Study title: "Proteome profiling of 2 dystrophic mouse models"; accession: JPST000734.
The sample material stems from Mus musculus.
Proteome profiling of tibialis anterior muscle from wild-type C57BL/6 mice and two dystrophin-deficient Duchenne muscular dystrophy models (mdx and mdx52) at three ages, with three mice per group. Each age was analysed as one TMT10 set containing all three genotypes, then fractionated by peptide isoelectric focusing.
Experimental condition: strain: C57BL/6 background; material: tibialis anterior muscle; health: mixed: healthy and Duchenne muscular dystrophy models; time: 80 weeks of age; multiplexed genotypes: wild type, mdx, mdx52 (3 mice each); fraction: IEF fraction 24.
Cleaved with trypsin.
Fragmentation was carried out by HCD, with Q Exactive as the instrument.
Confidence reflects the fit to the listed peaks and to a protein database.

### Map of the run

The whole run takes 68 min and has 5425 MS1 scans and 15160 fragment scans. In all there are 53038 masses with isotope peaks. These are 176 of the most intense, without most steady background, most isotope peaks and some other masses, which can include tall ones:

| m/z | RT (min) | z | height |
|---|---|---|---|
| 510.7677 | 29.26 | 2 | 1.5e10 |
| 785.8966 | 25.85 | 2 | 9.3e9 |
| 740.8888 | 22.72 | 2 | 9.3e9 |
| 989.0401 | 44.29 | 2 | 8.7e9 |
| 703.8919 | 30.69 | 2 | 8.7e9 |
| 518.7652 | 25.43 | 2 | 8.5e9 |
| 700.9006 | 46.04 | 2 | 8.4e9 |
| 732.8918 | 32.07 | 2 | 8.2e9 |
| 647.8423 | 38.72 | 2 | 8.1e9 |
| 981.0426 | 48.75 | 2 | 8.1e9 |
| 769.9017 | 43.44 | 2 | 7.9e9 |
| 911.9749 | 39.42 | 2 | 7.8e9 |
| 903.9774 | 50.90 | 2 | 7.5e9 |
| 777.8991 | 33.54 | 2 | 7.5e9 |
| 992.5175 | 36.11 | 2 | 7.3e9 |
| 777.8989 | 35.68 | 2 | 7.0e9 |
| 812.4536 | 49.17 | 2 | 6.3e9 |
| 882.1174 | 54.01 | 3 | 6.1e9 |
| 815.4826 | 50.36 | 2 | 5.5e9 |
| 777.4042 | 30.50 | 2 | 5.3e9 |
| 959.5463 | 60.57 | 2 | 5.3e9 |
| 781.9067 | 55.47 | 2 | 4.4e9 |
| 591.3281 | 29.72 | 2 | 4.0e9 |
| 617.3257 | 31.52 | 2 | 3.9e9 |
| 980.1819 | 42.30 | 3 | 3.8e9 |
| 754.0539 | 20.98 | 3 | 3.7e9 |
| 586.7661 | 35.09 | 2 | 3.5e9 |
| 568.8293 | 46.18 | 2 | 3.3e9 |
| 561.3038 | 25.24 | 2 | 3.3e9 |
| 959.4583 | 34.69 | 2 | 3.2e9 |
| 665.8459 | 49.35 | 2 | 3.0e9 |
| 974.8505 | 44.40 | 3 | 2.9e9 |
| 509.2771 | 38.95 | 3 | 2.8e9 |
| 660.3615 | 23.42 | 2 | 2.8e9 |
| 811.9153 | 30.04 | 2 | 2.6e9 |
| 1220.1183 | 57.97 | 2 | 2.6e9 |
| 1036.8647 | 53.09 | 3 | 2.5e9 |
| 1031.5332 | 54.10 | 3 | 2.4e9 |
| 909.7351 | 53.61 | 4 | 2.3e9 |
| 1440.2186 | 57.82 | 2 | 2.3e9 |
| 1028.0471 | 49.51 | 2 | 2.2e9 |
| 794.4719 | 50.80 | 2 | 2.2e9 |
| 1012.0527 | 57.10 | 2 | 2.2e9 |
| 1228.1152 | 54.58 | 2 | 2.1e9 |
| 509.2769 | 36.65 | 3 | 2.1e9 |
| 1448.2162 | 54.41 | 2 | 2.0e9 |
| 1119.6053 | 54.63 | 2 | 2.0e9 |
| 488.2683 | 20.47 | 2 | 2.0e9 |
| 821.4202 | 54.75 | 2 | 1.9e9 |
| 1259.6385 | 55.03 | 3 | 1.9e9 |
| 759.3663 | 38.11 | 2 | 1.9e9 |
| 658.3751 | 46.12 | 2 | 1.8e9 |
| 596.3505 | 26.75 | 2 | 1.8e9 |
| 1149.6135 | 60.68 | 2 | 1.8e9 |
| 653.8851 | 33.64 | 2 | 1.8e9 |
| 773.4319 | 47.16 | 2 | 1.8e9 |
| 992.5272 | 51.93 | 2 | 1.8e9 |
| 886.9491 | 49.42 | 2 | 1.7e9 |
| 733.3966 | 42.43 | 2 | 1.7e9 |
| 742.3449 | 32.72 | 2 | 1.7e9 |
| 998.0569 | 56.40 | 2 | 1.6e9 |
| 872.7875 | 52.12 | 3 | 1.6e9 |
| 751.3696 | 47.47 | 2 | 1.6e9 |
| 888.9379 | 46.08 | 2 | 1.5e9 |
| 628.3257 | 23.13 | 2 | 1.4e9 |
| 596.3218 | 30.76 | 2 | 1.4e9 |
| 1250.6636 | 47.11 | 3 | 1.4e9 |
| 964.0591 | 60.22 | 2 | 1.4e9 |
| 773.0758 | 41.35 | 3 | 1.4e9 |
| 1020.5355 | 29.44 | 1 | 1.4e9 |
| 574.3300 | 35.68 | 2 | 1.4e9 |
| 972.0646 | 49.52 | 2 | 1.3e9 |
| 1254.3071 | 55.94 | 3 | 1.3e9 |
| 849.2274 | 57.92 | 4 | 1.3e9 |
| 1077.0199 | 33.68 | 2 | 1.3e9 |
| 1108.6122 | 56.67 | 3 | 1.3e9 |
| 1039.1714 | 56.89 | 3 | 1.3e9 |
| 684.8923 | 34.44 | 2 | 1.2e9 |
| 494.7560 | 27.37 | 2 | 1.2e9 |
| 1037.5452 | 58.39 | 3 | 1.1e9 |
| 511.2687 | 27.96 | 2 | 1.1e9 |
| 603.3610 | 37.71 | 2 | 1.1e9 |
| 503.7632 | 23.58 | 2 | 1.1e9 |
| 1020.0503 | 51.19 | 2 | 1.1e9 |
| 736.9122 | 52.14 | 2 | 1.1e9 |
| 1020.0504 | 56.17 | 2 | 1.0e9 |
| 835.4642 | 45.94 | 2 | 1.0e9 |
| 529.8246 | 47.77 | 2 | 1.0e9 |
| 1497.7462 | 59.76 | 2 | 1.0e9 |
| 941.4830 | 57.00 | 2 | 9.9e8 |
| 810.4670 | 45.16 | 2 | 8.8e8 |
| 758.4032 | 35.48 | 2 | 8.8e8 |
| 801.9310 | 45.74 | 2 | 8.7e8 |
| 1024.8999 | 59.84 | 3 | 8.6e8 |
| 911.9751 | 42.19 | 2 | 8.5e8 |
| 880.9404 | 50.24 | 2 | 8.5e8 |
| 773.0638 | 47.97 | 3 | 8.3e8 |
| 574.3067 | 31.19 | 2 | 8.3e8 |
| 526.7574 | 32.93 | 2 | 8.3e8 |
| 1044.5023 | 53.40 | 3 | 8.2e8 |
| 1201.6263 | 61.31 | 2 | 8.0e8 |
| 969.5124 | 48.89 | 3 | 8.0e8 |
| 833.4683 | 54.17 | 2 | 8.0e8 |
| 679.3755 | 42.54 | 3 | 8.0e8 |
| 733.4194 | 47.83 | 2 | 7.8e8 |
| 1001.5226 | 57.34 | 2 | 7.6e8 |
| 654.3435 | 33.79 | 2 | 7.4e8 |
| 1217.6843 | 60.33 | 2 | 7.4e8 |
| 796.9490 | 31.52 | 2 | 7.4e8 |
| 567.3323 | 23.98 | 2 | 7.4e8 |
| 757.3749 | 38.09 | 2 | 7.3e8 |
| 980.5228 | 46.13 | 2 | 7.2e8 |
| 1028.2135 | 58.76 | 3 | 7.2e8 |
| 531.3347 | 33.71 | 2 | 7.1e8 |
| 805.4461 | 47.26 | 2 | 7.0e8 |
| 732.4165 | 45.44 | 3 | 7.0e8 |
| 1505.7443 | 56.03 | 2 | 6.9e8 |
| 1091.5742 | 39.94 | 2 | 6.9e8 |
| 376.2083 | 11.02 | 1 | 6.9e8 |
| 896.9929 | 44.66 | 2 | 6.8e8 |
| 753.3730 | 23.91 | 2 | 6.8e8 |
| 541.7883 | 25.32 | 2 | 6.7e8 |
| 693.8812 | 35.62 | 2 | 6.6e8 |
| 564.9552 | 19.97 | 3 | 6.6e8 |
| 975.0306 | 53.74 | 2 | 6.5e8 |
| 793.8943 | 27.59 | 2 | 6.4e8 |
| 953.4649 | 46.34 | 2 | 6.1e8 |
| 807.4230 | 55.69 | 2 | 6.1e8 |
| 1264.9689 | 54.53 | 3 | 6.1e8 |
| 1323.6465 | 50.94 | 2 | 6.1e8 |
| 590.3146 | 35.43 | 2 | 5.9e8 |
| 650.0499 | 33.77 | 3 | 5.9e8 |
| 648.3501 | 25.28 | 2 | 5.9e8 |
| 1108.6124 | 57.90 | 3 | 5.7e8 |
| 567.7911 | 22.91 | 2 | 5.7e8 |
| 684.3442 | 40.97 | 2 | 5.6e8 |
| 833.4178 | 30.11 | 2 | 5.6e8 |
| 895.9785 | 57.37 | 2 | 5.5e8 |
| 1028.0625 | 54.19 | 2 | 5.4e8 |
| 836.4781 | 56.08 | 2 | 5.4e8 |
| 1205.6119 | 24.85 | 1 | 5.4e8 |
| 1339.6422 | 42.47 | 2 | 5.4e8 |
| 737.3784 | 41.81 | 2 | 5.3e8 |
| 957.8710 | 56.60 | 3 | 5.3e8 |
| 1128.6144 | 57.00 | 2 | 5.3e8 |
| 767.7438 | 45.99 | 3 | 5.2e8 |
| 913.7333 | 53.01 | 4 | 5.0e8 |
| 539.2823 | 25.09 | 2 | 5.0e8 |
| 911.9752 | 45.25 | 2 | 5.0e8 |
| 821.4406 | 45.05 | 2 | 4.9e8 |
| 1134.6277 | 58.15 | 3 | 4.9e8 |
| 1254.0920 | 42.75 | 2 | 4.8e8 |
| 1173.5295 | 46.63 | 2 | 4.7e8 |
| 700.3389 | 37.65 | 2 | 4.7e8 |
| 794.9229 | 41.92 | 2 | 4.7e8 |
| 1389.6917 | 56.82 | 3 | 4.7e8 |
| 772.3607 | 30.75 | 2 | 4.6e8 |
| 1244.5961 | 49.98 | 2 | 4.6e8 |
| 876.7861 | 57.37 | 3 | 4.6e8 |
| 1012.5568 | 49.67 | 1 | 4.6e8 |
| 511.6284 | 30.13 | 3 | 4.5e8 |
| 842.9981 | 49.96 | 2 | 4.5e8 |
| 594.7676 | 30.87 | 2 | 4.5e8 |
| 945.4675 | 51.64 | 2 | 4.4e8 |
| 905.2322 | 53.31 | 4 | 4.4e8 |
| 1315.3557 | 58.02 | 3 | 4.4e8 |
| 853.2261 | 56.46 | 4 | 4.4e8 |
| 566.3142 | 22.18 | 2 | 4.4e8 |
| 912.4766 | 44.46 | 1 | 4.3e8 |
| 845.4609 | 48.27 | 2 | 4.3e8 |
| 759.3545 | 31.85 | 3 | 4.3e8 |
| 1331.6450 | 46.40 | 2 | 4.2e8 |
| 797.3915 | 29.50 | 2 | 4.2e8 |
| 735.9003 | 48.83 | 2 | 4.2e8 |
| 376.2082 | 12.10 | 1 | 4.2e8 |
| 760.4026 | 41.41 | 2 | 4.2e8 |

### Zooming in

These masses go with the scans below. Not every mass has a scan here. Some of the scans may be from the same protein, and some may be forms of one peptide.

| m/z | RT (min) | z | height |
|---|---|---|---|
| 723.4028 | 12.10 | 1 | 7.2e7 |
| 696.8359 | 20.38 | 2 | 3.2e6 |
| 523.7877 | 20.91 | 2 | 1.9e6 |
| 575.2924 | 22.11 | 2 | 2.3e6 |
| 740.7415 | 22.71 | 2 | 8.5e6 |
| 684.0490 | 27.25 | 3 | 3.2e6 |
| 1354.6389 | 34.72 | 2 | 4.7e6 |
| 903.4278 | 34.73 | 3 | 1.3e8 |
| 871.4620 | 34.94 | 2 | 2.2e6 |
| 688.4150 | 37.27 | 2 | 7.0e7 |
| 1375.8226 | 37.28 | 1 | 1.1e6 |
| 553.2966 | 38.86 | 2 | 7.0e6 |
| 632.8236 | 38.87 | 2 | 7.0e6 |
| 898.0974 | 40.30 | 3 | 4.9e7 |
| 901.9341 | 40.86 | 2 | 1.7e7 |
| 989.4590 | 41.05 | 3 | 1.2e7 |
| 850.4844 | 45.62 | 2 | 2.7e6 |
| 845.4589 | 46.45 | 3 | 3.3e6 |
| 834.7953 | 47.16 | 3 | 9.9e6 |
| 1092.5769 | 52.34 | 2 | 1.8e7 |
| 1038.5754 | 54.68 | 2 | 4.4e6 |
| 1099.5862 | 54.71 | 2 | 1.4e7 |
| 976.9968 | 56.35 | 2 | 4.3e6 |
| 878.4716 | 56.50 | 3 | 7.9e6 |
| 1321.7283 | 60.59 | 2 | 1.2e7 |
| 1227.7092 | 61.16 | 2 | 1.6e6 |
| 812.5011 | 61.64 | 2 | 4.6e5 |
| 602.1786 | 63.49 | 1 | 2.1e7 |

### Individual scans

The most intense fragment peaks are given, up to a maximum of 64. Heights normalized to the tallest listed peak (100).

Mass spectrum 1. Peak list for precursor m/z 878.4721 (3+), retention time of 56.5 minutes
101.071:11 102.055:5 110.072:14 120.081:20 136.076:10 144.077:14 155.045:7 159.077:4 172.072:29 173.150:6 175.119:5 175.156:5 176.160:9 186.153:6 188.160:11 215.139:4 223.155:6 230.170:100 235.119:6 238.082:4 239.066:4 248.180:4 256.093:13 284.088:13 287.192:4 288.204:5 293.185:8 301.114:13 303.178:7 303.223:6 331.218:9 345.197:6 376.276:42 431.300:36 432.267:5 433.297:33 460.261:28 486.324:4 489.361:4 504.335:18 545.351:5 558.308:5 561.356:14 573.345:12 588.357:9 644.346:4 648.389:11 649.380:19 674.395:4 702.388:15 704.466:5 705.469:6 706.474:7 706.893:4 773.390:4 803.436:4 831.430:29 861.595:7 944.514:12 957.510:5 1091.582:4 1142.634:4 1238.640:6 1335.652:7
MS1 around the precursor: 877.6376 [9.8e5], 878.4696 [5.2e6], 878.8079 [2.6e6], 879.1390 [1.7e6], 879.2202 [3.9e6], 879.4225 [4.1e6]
Best match: [TMT6plex]-TEIEEIFEDFSSDK[TMT6plex]QK[TMT6plex] with an M+1 precursor (prob. 99%)
What each peak is: 101.071 [Q immonium], 102.055 [E immonium], 120.081 [F immonium], 230.170 [cleaved tag], 303.223 [a1], 331.218 [b1], 376.276 [y1], 431.300 [y3++], 432.267 [a2], 460.261 [b2], 486.324 [y2-H2O], 504.335 [y2], 545.351 [a3], 573.345 [b3], 649.380 [y7++], 674.395 [a4], 702.388 [b4], 706.893 [y8++], 803.436 [a5], 831.430 [b5], 861.595 [y3], 944.514 [b6], 1091.582 [b7], 1335.652 [b9]

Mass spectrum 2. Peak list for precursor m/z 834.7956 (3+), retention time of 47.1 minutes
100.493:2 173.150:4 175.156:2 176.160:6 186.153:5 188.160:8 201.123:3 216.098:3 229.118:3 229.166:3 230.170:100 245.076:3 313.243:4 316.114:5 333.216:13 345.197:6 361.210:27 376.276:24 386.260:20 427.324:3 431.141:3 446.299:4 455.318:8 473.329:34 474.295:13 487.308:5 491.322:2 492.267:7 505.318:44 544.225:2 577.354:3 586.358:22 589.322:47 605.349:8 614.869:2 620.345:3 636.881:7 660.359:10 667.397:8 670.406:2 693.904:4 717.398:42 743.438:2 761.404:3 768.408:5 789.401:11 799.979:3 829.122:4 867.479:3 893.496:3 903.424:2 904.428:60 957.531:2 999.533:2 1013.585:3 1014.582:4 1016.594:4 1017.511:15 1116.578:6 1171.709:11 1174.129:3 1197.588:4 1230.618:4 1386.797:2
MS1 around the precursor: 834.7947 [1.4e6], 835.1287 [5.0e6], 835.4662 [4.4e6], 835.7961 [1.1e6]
Best match: [TMT6plex]-MLDAEDIVNTPK[TMT6plex]PDEK[TMT6plex] (prob. 99%)
What each peak is: 201.123 [int LD-CO], 216.098 [int NT], 229.118 [int LD], 230.170 [cleaved tag], 245.076 [int ED], 316.114 [int DAE], 333.216 [a1], 361.210 [b1], 376.276 [y1], 427.324 [int PK[TMT6plex]-CO], 431.141 [int DAED], 446.299 [a2], 455.318 [int PK[TMT6plex]], 474.295 [b2], 487.308 [y2-H2O], 505.318 [y2], 577.354 [y6-H2O++], 586.358 [y6++], 589.322 [b3], 620.345 [y3], 636.881 [y7++], 660.359 [b4], 667.397 [int PK[TMT6plex]PD], 670.406 [int NTPK[TMT6plex]], 693.904 [y8++], 717.398 [y4], 743.438 [y9++], 761.404 [a5], 789.401 [b5], 799.979 [y10++], 829.122 [precursor-NH3+++], 893.496 [b12++], 904.428 [b6], 957.531 [y13++], 999.533 [b14++], 1017.511 [b7], 1116.578 [b8], 1171.709 [y6], 1230.618 [b9], 1386.797 [y8]

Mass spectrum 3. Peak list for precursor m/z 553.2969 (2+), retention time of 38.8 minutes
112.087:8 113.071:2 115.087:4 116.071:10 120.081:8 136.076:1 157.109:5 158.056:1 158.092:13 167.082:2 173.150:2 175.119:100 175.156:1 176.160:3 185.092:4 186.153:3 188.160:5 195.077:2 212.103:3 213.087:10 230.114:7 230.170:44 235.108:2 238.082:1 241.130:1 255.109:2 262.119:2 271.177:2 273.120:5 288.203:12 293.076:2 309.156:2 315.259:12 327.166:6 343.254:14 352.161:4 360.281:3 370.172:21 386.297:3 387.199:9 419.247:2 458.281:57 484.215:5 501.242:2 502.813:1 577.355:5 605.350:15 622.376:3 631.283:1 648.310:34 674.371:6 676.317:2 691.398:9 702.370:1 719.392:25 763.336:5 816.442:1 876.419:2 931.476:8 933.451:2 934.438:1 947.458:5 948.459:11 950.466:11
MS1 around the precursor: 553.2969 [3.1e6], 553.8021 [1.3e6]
Best match: [TMT6plex]-LDFNPDR (prob. 99%)
What each peak is: 112.087 [R-NH3 immonium], 120.081 [F immonium], 157.109 [y1-H2O], 158.092 [y1-NH3], 175.119 [y1], 185.092 [int PD-CO], 212.103 [int NP], 213.087 [int PD], 230.170 [cleaved tag], 262.119 [int FN], 273.120 [y2-NH3], 315.259 [a1], 343.254 [b1], 370.172 [y3-NH3], 387.199 [y3], 458.281 [b2], 484.215 [y4-NH3], 501.242 [y4], 577.355 [a3], 605.350 [b3], 631.283 [y5-NH3], 648.310 [y5], 691.398 [a4], 702.370 [b4-NH3], 719.392 [b4], 763.336 [y6], 816.442 [b5], 931.476 [b6]

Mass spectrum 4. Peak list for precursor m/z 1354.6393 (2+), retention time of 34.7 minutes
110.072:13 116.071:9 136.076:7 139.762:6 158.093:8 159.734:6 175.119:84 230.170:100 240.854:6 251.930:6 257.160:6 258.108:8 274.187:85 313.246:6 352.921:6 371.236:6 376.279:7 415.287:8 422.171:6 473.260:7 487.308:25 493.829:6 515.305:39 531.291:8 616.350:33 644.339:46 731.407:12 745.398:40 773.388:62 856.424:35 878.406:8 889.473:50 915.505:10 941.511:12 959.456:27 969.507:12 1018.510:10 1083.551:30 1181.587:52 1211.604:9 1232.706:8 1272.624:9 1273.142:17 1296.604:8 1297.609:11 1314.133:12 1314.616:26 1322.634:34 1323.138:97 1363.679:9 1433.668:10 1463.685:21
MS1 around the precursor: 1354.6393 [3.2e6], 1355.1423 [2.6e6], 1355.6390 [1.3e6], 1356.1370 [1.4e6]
Best match: [TMT6plex]-GK[Succinyl]EEM[Oxidation]LNQHDYESASLQEVR (prob. 90%)
What each peak is: 110.072 [H immonium], 136.076 [Y immonium], 158.093 [y1-NH3], 175.119 [y1], 230.170 [cleaved tag], 257.160 [y2-NH3], 258.108 [int QE], 274.187 [y2], 487.308 [a2], 515.305 [b2], 531.291 [y4], 616.350 [a3], 644.339 [b3], 731.407 [y6], 745.398 [a4], 773.388 [b4], 856.424 [b5-CH4SO], 889.473 [y8], 959.456 [y16-H2O++], 969.507 [b6-CH4SO], 1018.510 [y9], 1083.551 [b7-CH4SO], 1181.587 [y10], 1211.604 [b8-CH4SO], 1296.604 [y11], 1297.609 [y11 isotope], 1322.634 [precursor-CH4SO++], 1323.138 [precursor-CH4SO++ isotope], 1433.668 [y12]

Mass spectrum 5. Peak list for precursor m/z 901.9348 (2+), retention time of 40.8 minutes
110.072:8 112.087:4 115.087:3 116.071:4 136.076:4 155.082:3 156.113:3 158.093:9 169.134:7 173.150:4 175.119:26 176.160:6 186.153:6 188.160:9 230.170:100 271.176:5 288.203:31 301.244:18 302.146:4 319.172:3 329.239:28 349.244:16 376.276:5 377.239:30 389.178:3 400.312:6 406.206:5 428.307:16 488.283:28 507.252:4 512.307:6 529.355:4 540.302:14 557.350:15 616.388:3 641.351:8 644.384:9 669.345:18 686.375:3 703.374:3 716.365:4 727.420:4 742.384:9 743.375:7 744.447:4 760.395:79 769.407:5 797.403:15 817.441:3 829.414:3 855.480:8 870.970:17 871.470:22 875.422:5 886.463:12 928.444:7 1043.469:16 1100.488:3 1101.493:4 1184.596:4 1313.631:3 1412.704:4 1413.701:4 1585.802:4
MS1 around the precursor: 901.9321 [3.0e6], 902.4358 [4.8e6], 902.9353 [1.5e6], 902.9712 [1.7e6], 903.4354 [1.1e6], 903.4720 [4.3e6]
Best match: [TMT6plex]-FYEQMN[Deamidated]GPVTSGSR (prob. 99%)
What each peak is: 112.087 [R-NH3 immonium], 136.076 [Y immonium], 155.082 [int GP], 158.093 [y1-NH3], 175.119 [y1], 230.170 [cleaved tag], 302.146 [y3-NH3], 319.172 [y3], 349.244 [a1], 377.239 [b1], 389.178 [y4-NH3], 406.206 [y4], 507.252 [y5], 512.307 [a2], 540.302 [b2], 641.351 [a3], 669.345 [b3], 703.374 [y7], 742.384 [y8-H2O], 743.375 [y8-NH3], 760.395 [y8], 769.407 [a4], 797.403 [b4], 875.422 [y9], 928.444 [b5], 1043.469 [b6], 1100.488 [b7], 1101.493 [b7 isotope]

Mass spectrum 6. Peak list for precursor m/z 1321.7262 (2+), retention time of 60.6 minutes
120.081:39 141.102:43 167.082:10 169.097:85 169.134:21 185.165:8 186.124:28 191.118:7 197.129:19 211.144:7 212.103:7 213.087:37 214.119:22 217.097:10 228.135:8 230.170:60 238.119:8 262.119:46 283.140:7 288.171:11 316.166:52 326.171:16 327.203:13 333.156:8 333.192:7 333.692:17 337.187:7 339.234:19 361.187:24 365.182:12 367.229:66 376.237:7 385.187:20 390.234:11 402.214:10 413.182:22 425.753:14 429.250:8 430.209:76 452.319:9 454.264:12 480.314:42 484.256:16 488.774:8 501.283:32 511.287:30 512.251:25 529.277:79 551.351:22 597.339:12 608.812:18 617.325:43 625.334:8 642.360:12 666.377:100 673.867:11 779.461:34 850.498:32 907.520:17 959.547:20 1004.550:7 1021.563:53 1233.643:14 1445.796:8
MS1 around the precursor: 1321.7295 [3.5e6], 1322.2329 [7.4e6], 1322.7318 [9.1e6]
Best match: [TMT6plex]-HIADLAGNPDLVLPVPAFNVINGG (prob. 90%)
What each peak is: 120.081 [F immonium], 230.170 [cleaved tag], 316.166 [int PAF], 326.171 [int PDL], 327.203 [int NVI], 333.156 [int AFN], 339.234 [a1], 361.187 [int FNV], 367.229 [b1], 430.209 [int PAFN], 452.319 [a2], 480.314 [b2], 529.277 [int PAFNV], 551.351 [b3], 642.360 [int PAFNVI], 666.377 [b4], 779.461 [b5], 850.498 [b6], 907.520 [b7], 1021.563 [b8], 1233.643 [b10], 1445.796 [b12]

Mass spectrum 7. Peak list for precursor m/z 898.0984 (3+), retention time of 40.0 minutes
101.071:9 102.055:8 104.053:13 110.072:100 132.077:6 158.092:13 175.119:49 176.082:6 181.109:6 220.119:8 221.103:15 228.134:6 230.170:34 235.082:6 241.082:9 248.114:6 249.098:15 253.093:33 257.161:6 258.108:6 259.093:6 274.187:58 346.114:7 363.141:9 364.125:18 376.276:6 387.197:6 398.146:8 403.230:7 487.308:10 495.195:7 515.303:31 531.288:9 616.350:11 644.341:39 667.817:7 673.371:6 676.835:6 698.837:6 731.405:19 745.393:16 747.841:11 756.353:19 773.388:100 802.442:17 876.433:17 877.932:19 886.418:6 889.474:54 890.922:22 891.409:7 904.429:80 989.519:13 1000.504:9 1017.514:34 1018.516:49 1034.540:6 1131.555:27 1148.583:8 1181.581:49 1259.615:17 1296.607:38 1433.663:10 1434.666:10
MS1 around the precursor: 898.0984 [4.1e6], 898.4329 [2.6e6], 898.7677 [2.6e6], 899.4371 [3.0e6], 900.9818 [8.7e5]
Against scan 4, this peptide measures about 15.99 Da lighter. Recurring here: scan 4's y2, y4, y6, y8, y9, y10, y11 and y12.
Best match: [TMT6plex]-GK[Succinyl]EEMLNQHDYESASLQEVR (prob. 90%)
What each peak is: 101.071 [Q immonium], 102.055 [E immonium], 104.053 [M immonium], 110.072 [H immonium], 158.092 [y1-NH3], 175.119 [y1], 228.134 [int LN], 230.170 [cleaved tag], 241.082 [int EE-H2O], 253.093 [int HD], 257.161 [y2-NH3], 258.108 [int QE], 259.093 [int EE], 274.187 [y2], 387.197 [b4++], 403.230 [y3], 487.308 [a2], 495.195 [int NQHD], 515.303 [b2], 531.288 [y4], 616.350 [a3], 644.341 [b3], 698.837 [b9++], 731.405 [y6], 745.393 [a4], 747.841 [b10-NH3++], 756.353 [b10++], 773.388 [b4], 802.442 [y7], 876.433 [a5], 886.418 [b5-H2O], 889.474 [y8], 904.429 [b5], 989.519 [a6], 1017.514 [b6], 1018.516 [y9], 1131.555 [b7], 1181.581 [y10], 1259.615 [b8], 1296.607 [y11], 1433.663 [y12], 1434.666 [y12 isotope]

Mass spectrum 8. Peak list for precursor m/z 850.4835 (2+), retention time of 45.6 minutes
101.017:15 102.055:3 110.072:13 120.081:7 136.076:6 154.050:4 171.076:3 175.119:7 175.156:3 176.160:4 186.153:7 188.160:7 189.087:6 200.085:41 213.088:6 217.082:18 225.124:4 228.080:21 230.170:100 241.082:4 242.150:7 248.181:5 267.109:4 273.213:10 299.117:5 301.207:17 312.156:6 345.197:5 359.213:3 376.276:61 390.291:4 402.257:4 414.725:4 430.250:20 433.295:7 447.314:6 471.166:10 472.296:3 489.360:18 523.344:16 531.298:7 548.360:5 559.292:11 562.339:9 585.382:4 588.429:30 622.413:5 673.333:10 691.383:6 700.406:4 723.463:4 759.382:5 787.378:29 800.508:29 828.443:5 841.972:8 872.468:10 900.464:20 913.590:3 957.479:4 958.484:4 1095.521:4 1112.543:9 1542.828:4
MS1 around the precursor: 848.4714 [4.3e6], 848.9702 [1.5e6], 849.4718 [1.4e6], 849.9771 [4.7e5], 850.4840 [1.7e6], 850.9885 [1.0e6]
Best match: [TMT6plex]-AEENNLPDVLK[TMT6plex] (prob. 99%)
What each peak is: 102.055 [E immonium], 213.088 [int PD], 230.170 [cleaved tag], 273.213 [a1], 301.207 [b1], 312.156 [int PDV], 376.276 [y1], 402.257 [a2], 430.250 [b2], 489.360 [y2], 531.298 [a3], 559.292 [b3], 562.339 [y8-H2O++], 588.429 [y3], 673.333 [b4], 691.383 [y10-H2O++], 759.382 [a5], 787.378 [b5], 800.508 [y5], 841.972 [precursor-NH3++], 872.468 [a6], 900.464 [b6], 913.590 [y6], 1095.521 [b8-NH3], 1112.543 [b8]

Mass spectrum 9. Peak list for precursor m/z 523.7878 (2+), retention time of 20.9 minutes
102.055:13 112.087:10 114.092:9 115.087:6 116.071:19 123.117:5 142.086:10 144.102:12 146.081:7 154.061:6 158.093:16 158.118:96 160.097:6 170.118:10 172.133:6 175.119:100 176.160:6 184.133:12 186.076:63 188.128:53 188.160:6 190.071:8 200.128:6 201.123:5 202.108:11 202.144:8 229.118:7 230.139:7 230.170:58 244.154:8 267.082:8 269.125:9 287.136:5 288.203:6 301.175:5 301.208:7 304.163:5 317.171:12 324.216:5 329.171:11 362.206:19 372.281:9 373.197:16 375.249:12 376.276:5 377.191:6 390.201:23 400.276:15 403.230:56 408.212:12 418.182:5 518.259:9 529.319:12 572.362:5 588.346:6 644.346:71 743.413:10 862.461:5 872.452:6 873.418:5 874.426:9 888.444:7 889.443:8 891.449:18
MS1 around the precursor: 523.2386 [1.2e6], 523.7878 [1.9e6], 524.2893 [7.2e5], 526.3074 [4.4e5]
Best match: [TMT6plex]-ALDDDIR (prob. 90%)
What each peak is: 112.087 [R-NH3 immonium], 158.093 [y1-NH3], 175.119 [y1], 230.170 [cleaved tag], 288.203 [y2], 301.208 [b1], 403.230 [y3], 518.259 [y4], 529.319 [b3], 644.346 [b4], 872.452 [b6]

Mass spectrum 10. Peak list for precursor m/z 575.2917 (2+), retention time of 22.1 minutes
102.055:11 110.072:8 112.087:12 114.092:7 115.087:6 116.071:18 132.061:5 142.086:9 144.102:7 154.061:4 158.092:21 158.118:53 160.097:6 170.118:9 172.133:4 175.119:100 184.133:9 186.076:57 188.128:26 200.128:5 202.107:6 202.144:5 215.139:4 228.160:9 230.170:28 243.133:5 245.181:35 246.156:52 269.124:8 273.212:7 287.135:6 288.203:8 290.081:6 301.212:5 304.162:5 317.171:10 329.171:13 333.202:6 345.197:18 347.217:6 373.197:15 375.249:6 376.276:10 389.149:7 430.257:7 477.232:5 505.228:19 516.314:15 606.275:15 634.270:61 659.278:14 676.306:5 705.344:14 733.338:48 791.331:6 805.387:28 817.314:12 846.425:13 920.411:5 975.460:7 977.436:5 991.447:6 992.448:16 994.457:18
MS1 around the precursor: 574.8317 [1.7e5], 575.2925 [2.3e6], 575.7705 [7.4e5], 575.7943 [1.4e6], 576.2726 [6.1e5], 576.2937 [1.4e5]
Best match: [TMT6plex]-DC[Carbamidomethyl]EVIER (prob. 99%)
What each peak is: 102.055 [E immonium], 112.087 [R-NH3 immonium], 158.092 [y1-NH3], 175.119 [y1], 230.170 [cleaved tag], 287.135 [y2-NH3], 304.162 [y2], 345.197 [b1], 389.149 [int C[Carbamidomethyl]EV], 477.232 [a2], 505.228 [b2], 516.314 [y4], 606.275 [a3], 634.270 [b3], 705.344 [a4], 733.338 [b4], 805.387 [y6], 846.425 [b5], 975.460 [b6]

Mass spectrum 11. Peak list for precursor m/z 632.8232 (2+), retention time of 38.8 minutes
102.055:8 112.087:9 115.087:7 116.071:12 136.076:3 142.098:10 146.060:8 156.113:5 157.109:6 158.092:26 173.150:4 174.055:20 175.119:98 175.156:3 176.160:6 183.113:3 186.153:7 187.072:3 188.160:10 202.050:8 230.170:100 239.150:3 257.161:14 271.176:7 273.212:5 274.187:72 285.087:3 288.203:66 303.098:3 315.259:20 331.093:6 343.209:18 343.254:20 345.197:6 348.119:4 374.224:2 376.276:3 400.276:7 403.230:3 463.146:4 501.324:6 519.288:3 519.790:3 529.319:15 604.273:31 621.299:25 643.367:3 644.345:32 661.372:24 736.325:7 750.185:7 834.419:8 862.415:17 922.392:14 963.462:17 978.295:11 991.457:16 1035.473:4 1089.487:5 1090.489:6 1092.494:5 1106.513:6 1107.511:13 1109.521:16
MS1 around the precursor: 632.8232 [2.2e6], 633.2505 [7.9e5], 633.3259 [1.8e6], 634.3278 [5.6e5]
Best match: [TMT6plex]-IGEDW[Dioxidation]EVR (prob. 90%)
What each peak is: 102.055 [E immonium], 112.087 [R-NH3 immonium], 157.109 [y1-H2O], 158.092 [y1-NH3], 175.119 [y1], 187.072 [int GE], 230.170 [cleaved tag], 257.161 [y2-NH3], 274.187 [y2], 315.259 [a1], 343.254 [b1], 348.119 [int W[Dioxidation]E], 400.276 [b2], 403.230 [y3], 463.146 [int EDW[Dioxidation]], 501.324 [a3], 529.319 [b3], 604.273 [y4-NH3], 621.299 [y4], 644.345 [b4], 736.325 [y5], 834.419 [a5], 862.415 [b5], 922.392 [y7], 963.462 [a6], 991.457 [b6]

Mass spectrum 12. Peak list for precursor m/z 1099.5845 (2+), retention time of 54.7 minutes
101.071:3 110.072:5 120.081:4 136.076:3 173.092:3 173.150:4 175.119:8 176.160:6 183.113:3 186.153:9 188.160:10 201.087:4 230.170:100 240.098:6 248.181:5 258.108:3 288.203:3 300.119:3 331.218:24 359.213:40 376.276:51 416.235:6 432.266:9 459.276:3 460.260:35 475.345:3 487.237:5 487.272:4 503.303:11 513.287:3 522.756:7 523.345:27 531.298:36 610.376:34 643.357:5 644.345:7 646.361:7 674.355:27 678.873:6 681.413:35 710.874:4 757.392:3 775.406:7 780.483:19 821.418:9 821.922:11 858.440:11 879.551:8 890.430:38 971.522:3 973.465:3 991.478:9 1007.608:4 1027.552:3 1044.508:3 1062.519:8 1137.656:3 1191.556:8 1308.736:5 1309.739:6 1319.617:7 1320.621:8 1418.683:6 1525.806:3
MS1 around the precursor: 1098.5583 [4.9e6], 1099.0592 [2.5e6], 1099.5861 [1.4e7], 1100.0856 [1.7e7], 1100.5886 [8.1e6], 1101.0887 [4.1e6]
Best match: [TMT6plex]-ETAE[Methyl]TDTAEQVVASFK[TMT6plex] (prob. 90%)
What each peak is: 101.071 [Q immonium], 120.081 [F immonium], 173.092 [int TA], 201.087 [int AE], 230.170 [cleaved tag], 240.098 [int EQ-H2O], 258.108 [int EQ], 331.218 [a1], 359.213 [b1], 376.276 [y1], 432.266 [a2], 460.260 [b2], 503.303 [a3], 513.287 [b3-H2O], 523.345 [y2], 531.298 [b3], 610.376 [y3], 646.361 [y10-NH3++], 674.355 [b4], 681.413 [y4], 757.392 [b5-H2O], 775.406 [b5], 780.483 [y5], 879.551 [y6], 890.430 [b6], 973.465 [b7-H2O], 991.478 [b7], 1007.608 [y7], 1044.508 [b8-H2O], 1062.519 [b8], 1191.556 [b9], 1308.736 [y10], 1309.739 [y10 isotope], 1319.617 [b10], 1320.621 [b10 isotope], 1418.683 [b11]

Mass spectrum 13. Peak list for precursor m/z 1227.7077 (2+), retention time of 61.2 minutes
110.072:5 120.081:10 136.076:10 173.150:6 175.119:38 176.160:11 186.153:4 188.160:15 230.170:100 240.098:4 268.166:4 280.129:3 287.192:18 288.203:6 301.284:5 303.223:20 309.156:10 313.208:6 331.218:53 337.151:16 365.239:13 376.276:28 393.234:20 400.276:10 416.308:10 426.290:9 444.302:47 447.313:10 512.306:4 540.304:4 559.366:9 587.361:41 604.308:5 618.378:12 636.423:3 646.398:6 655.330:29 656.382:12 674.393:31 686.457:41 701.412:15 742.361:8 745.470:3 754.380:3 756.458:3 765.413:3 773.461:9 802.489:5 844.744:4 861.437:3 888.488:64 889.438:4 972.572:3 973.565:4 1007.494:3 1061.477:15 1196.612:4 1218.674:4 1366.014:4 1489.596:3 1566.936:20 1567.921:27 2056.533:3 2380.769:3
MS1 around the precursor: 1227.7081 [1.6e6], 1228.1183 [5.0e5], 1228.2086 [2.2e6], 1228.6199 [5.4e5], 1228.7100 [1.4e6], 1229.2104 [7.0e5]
Best match: [TMT6plex]-TLE[Methyl]SVDPLGGLNTIDILTAIR (prob. 40%); or anything else (prob. 60%)
What each peak is: 175.119 [y1], 230.170 [cleaved tag], 268.166 [int PLG], 288.203 [y2], 303.223 [a1], 331.218 [b1], 416.308 [a2], 426.290 [b2-H2O], 444.302 [b2], 559.366 [a3], 587.361 [b3], 646.398 [a4], 656.382 [b4-H2O], 674.393 [b4], 686.457 [y6], 745.470 [a5], 773.461 [b5], 888.488 [b6], 1566.936 [y15]

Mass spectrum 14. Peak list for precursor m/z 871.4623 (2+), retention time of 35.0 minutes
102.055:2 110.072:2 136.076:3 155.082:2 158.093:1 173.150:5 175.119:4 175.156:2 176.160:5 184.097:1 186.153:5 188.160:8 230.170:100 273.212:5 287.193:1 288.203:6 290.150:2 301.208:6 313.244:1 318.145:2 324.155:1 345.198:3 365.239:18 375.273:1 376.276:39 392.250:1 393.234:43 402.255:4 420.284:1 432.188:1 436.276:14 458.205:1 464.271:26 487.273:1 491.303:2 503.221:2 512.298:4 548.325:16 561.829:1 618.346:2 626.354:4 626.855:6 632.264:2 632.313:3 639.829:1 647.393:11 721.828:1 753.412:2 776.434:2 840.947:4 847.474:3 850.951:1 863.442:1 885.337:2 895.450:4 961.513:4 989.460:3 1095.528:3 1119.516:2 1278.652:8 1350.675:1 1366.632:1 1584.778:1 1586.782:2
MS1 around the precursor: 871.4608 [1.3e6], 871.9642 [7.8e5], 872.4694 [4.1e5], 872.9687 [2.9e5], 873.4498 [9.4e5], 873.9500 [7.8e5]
Best match: [TMT6plex]-YAPGYNAEVGDK[TMT6plex] (prob. 99%)
What each peak is: 102.055 [E immonium], 136.076 [Y immonium], 155.082 [int PG], 230.170 [cleaved tag], 318.145 [int PGY], 365.239 [a1], 376.276 [y1], 393.234 [b1], 432.188 [int PGYN], 436.276 [a2], 464.271 [b2], 491.303 [y2], 548.325 [y3], 618.346 [b4], 632.264 [int PGYNAE], 639.829 [y10++], 647.393 [y4], 776.434 [y5], 847.474 [y6], 895.450 [b6], 961.513 [y7], 1095.528 [b8], 1278.652 [y10]

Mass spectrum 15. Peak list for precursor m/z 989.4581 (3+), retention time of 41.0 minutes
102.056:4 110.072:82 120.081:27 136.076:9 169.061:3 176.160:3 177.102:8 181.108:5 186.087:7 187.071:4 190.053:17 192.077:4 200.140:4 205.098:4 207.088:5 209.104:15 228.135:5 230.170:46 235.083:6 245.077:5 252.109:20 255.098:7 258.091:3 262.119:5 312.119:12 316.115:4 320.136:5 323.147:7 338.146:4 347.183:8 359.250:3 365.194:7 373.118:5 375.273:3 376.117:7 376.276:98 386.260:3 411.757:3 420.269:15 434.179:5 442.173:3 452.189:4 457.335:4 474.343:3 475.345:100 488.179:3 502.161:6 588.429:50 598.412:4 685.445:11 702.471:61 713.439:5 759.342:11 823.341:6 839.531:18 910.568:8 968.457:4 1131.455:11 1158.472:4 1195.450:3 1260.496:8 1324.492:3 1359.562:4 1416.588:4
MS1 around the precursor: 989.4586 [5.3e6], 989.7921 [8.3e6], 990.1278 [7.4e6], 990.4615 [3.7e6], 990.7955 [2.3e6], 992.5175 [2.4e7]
Best match: [Acetyl]-M[Oxidation]EGYQRPC[Carbamidomethyl]DEVGFNADEAHNIVK[TMT6plex] (prob. 99%)
What each peak is: 102.056 [E immonium], 110.072 [H immonium], 120.081 [F immonium], 136.076 [Y immonium], 169.061 [int EG-H2O], 177.102 [int GF-CO], 181.108 [int AH-CO], 186.087 [int NA], 187.071 [int EG], 190.053 [b1], 200.140 [int NI-CO], 205.098 [int GF], 209.104 [int AH], 228.135 [int NI], 230.170 [cleaved tag], 245.077 [int DE], 252.109 [int HN], 255.098 [b2-CH4SO], 258.091 [int PC[Carbamidomethyl]], 262.119 [int FN], 312.119 [b3-CH4SO], 316.115 [int ADE], 320.136 [int EAH-H2O], 323.147 [int AHN], 338.146 [int EAH], 359.250 [y1-NH3], 365.194 [int HNI], 373.118 [int PC[Carbamidomethyl]D], 376.117 [b3], 376.276 [y1], 411.757 [y5-NH3++], 420.269 [y5++], 452.189 [b7-NH3++], 457.335 [y2-H2O], 475.345 [y2], 502.161 [int PC[Carbamidomethyl]DE], 588.429 [y3], 685.445 [y4-NH3], 702.471 [y4], 759.342 [b6-CH4SO], 823.341 [b6], 839.531 [y5], 910.568 [y6], 1131.455 [b9-CH4SO], 1195.450 [b9], 1260.496 [b10-CH4SO], 1324.492 [b10], 1359.562 [b11-CH4SO], 1416.588 [b12-CH4SO]

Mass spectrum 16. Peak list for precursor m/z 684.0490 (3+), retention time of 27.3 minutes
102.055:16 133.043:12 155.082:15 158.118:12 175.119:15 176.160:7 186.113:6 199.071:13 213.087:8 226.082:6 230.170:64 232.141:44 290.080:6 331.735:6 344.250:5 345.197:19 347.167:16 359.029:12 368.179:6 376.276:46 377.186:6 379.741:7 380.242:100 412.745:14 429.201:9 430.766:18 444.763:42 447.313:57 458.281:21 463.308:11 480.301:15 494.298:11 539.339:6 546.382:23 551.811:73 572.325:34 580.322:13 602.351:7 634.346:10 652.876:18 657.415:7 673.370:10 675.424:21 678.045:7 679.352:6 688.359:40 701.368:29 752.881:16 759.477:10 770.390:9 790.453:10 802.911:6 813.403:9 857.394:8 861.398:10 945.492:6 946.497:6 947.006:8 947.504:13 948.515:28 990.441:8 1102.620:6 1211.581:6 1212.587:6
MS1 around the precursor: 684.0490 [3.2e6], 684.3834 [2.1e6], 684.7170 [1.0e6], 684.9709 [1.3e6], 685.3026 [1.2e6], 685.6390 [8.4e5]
Best match: [TMT6plex]-K[TMT6plex]GDEVDGTDEVAK[TMT6plex] (prob. 99%)
What each peak is: 102.055 [E immonium], 230.170 [cleaved tag], 376.276 [y1], 380.242 [b3++], 444.763 [b4++], 447.313 [y2], 494.298 [b5++], 546.382 [y3], 551.811 [b6++], 580.322 [b7++], 657.415 [y4-H2O], 675.424 [y4], 678.045 [precursor-H2O+++], 679.352 [b9-H2O++], 688.359 [b9++], 752.881 [b10++], 759.477 [b3], 790.453 [y5], 948.515 [y7], 1102.620 [b6]

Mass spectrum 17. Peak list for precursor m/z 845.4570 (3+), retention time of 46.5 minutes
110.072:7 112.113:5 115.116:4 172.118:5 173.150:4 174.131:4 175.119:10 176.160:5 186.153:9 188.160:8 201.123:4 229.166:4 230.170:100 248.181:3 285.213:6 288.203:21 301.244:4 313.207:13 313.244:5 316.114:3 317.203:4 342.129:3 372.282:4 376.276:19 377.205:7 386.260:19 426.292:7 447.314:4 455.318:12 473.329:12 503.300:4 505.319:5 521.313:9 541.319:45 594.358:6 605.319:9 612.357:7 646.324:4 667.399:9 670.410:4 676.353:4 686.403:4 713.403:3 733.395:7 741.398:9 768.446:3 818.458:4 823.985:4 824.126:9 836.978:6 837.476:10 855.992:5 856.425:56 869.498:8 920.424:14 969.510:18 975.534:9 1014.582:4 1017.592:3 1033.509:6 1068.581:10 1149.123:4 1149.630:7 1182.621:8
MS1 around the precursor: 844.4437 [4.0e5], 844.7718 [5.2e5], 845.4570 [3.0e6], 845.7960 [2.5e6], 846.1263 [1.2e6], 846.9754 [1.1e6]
Best match: [TMT6plex]-M[Oxidation]LDAEDIVNTPK[TMT6plex]P[Oxidation]DEK[TMT6plex] (prob. 35%); or anything else (prob. 65%)
What each peak is: 230.170 [cleaved tag], 376.276 [y1], 377.205 [b1], 426.292 [b2-CH4SO], 505.319 [y2], 541.319 [b3-CH4SO], 594.358 [y6++], 605.319 [b3], 612.357 [b4-CH4SO], 676.353 [b4], 733.395 [y4], 741.398 [b5-CH4SO], 824.126 [precursor-CH4SO+++], 856.425 [b6-CH4SO], 920.424 [b6], 969.510 [b7-CH4SO], 1033.509 [b7], 1068.581 [b8-CH4SO], 1182.621 [b9-CH4SO]

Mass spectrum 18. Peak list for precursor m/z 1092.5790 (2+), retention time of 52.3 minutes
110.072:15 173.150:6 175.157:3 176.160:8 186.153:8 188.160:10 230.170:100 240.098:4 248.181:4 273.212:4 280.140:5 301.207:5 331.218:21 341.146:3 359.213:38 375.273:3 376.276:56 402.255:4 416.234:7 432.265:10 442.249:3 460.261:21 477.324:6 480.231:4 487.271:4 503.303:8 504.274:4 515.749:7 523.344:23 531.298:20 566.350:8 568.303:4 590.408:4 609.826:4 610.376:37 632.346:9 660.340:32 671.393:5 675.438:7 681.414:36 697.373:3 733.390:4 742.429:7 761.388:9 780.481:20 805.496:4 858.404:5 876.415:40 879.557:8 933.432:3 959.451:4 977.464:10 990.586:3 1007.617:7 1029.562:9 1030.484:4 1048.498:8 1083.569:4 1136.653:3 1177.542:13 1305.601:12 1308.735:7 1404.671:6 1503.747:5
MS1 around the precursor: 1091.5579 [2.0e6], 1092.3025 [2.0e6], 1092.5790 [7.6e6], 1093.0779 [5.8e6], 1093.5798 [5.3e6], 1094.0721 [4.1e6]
Against scan 12, the neutral mass is about 14.01 Da lighter. Shared peaks include scan 12's y1, y2, y3, y4, y5, y6, y7 and y10. Shifted by that mass: that scan's b4 to 660.340, b5 to 761.388, b6 to 876.415, b7 to 977.464, b8 to 1048.498.
Best match: [TMT6plex]-ETAETDTAEQVVASFK[TMT6plex] (prob. 99%)
What each peak is: 230.170 [cleaved tag], 331.218 [a1], 359.213 [b1], 376.276 [y1], 432.265 [a2], 442.249 [b2-H2O], 460.261 [b2], 503.303 [a3], 523.344 [y2], 531.298 [b3], 610.376 [y3], 632.346 [a4], 660.340 [b4], 681.414 [y4], 733.390 [a5], 761.388 [b5], 780.481 [y5], 858.404 [b6-H2O], 876.415 [b6], 879.557 [y6], 959.451 [b7-H2O], 977.464 [b7], 990.586 [y7-NH3], 1007.617 [y7], 1030.484 [b8-H2O], 1048.498 [b8], 1083.569 [precursor-H2O++], 1136.653 [y8], 1177.542 [b9], 1305.601 [b10], 1308.735 [y10], 1404.671 [b11], 1503.747 [b12]

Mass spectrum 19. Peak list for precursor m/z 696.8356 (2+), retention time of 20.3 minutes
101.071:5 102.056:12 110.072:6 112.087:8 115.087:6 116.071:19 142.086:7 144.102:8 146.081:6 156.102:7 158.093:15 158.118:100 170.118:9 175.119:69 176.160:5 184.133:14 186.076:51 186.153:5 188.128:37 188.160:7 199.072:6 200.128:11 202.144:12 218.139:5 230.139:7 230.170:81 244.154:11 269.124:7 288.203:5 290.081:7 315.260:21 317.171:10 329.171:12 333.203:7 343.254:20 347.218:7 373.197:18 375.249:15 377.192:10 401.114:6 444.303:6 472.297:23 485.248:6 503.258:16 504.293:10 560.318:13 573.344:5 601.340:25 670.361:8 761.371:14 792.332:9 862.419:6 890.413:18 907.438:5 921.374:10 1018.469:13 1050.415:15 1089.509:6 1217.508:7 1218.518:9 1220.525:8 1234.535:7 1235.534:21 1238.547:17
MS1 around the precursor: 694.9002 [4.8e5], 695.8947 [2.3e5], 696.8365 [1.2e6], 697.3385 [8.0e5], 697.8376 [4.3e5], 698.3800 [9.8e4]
Best match: [TMT6plex]-IEEC[Carbamidomethyl]EQAER (prob. 99%)
What each peak is: 101.071 [Q immonium], 102.056 [E immonium], 112.087 [R-NH3 immonium], 158.093 [y1-NH3], 175.119 [y1], 230.170 [cleaved tag], 315.260 [a1], 343.254 [b1], 444.303 [a2], 472.297 [b2], 485.248 [y4-H2O], 503.258 [y4], 573.344 [a3], 601.340 [b3], 761.371 [b4], 792.332 [y6], 862.419 [a5], 890.413 [b5], 921.374 [y7], 1018.469 [b6], 1050.415 [y8], 1089.509 [b7]

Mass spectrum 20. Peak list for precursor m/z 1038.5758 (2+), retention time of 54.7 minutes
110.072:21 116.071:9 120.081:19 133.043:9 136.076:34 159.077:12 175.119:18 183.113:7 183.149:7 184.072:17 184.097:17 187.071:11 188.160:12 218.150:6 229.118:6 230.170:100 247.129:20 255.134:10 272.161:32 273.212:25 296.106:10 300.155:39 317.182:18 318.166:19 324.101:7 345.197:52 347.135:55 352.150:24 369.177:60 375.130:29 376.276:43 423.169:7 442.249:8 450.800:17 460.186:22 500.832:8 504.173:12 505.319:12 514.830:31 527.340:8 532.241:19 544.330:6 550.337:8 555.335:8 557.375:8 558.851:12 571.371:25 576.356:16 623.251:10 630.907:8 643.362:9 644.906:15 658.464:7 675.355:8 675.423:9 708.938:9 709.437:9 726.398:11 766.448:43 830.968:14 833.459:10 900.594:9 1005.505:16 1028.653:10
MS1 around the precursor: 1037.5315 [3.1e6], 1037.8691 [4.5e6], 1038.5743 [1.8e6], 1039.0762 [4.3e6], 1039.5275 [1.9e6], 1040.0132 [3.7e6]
Best match: [TMT6plex]-DPIGNLNTAFEVAEK[TMT6plex] (prob. 99%)
What each peak is: 120.081 [F immonium], 230.170 [cleaved tag], 345.197 [b1], 376.276 [y1], 442.249 [b2], 505.319 [y2], 527.340 [a3], 555.335 [b3], 576.356 [y3], 675.423 [y4], 726.398 [b5]

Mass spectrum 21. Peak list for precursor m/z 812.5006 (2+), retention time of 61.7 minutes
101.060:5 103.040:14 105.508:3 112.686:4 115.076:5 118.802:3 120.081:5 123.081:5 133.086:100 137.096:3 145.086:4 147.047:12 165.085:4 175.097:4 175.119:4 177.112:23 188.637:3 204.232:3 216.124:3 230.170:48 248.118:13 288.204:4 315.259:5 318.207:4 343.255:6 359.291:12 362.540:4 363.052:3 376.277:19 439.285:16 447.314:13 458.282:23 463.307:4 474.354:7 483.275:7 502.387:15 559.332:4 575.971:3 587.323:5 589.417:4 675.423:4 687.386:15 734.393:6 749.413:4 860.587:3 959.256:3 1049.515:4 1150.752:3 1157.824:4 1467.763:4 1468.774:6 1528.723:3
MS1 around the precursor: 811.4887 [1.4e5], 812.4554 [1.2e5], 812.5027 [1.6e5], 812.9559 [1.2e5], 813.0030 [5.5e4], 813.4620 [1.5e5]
Best match: no reliable match

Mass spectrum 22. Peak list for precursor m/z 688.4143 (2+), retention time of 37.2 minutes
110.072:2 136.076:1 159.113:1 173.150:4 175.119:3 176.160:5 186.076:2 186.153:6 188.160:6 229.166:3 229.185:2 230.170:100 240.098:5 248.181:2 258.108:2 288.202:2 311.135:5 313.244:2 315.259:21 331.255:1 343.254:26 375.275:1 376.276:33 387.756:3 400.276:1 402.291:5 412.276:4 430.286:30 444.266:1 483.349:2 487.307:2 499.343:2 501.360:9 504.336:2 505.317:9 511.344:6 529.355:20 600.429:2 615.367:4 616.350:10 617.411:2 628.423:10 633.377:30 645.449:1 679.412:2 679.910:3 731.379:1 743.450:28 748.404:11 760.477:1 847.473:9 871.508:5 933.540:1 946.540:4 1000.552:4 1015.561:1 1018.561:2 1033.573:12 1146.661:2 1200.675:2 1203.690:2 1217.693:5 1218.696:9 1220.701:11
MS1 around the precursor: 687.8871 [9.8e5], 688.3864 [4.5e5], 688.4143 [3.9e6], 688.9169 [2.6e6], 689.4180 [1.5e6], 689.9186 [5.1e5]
Best match: [TMT6plex]-LSVVDQEK[TMT6plex] (prob. 99%)
What each peak is: 230.170 [cleaved tag], 240.098 [int QE-H2O], 258.108 [int QE], 315.259 [a1], 343.254 [b1], 376.276 [y1], 402.291 [a2], 412.276 [b2-H2O], 430.286 [b2], 487.307 [y2-H2O], 501.360 [a3], 505.317 [y2], 511.344 [b3-H2O], 529.355 [b3], 600.429 [a4], 615.367 [y3-H2O], 616.350 [y3-NH3], 628.423 [b4], 633.377 [y3], 679.412 [precursor-H2O++], 679.910 [precursor-H2O++ isotope], 731.379 [y4-NH3], 743.450 [b5], 748.404 [y4], 847.473 [y5], 871.508 [b6], 946.540 [y6], 1000.552 [b7], 1015.561 [y7-H2O], 1033.573 [y7]

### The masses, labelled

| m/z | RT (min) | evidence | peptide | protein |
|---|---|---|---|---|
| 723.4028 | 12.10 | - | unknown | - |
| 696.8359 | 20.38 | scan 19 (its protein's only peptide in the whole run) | [TMT6plex]-IEEC[Carbamidomethyl]EQAER | Ero1a (rests on one peptide) |
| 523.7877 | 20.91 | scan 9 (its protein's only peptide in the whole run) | [TMT6plex]-ALDDDIR | Lix1l (rests on one peptide) |
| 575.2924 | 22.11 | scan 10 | [TMT6plex]-DC[Carbamidomethyl]EVIER | Dnm1l |
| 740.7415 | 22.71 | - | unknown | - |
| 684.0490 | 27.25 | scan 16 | [TMT6plex]-K[TMT6plex]GDEVDGTDEVAK[TMT6plex] | Parp1 |
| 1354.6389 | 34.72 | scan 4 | [TMT6plex]-GK[Succinyl]EEM[Oxidation]LNQHDYESASLQEVR | Actn3 |
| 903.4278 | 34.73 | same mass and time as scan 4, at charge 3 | [TMT6plex]-GK[Succinyl]EEM[Oxidation]LNQHDYESASLQEVR | Actn3 |
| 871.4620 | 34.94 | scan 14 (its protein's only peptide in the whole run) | [TMT6plex]-YAPGYNAEVGDK[TMT6plex] | Ndufa10 (rests on one peptide) |
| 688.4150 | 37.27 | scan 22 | [TMT6plex]-LSVVDQEK[TMT6plex] | Eno3 |
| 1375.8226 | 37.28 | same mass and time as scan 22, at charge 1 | [TMT6plex]-LSVVDQEK[TMT6plex] | Eno3 |
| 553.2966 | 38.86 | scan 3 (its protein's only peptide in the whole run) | [TMT6plex]-LDFNPDR | Cyp51a1 (rests on one peptide) |
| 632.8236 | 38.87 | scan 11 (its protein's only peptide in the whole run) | [TMT6plex]-IGEDW[Dioxidation]EVR | Ganc (rests on one peptide) |
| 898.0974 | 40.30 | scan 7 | [TMT6plex]-GK[Succinyl]EEMLNQHDYESASLQEVR | Actn3 |
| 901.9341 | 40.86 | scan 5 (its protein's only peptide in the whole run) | [TMT6plex]-FYEQMN[Deamidated]GPVTSGSR | Eef1d (rests on one peptide) |
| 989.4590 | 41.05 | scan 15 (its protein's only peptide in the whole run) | [Acetyl]-M[Oxidation]EGYQRPC[Carbamidomethyl]DEVGFNADEAHNIVK[TMT6plex] | Dynlt3 (rests on one peptide) |
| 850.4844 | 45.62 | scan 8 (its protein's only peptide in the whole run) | [TMT6plex]-AEENNLPDVLK[TMT6plex] | Ogfod1 (rests on one peptide) |
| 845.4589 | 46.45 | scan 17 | [TMT6plex]-M[Oxidation]LDAEDIVNTPK[TMT6plex]P[Oxidation]DEK[TMT6plex] (only a guess) | Actn3, if the peptide is right |
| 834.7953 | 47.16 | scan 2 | [TMT6plex]-MLDAEDIVNTPK[TMT6plex]PDEK[TMT6plex] | Actn3 |
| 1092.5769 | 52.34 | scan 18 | [TMT6plex]-ETAETDTAEQVVASFK[TMT6plex] | Actn3 |
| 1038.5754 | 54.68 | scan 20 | [TMT6plex]-DPIGNLNTAFEVAEK[TMT6plex] | Actn3 |
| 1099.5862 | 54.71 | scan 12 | [TMT6plex]-ETAE[Methyl]TDTAEQVVASFK[TMT6plex] | Actn3 |
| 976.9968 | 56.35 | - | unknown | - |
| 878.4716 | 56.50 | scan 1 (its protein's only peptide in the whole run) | [TMT6plex]-TEIEEIFEDFSSDK[TMT6plex]QK[TMT6plex] with an M+1 precursor | Plcd4 (rests on one peptide) |
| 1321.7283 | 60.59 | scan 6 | [TMT6plex]-HIADLAGNPDLVLPVPAFNVINGG | Eno3 |
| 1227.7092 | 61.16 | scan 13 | [TMT6plex]-TLE[Methyl]SVDPLGGLNTIDILTAIR (only a guess) | Dnm1l, if the peptide is right |
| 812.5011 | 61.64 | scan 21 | unknown | - |
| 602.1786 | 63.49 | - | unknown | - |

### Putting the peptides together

- Scans 2, 4, 7, 12, 18 and 20: 4 peptides of Alpha-actinin-3 (Actn3, O88990). These scans cover residues 213-227, 234-249, 425-444 and 827-842 of its 900 residues. Scan 17 may belong here too.
- Scans 6 and 22: 2 peptides of Beta-enolase (Eno3, P21550). These scans cover residues 82-89 and 133-156 of its 434 residues.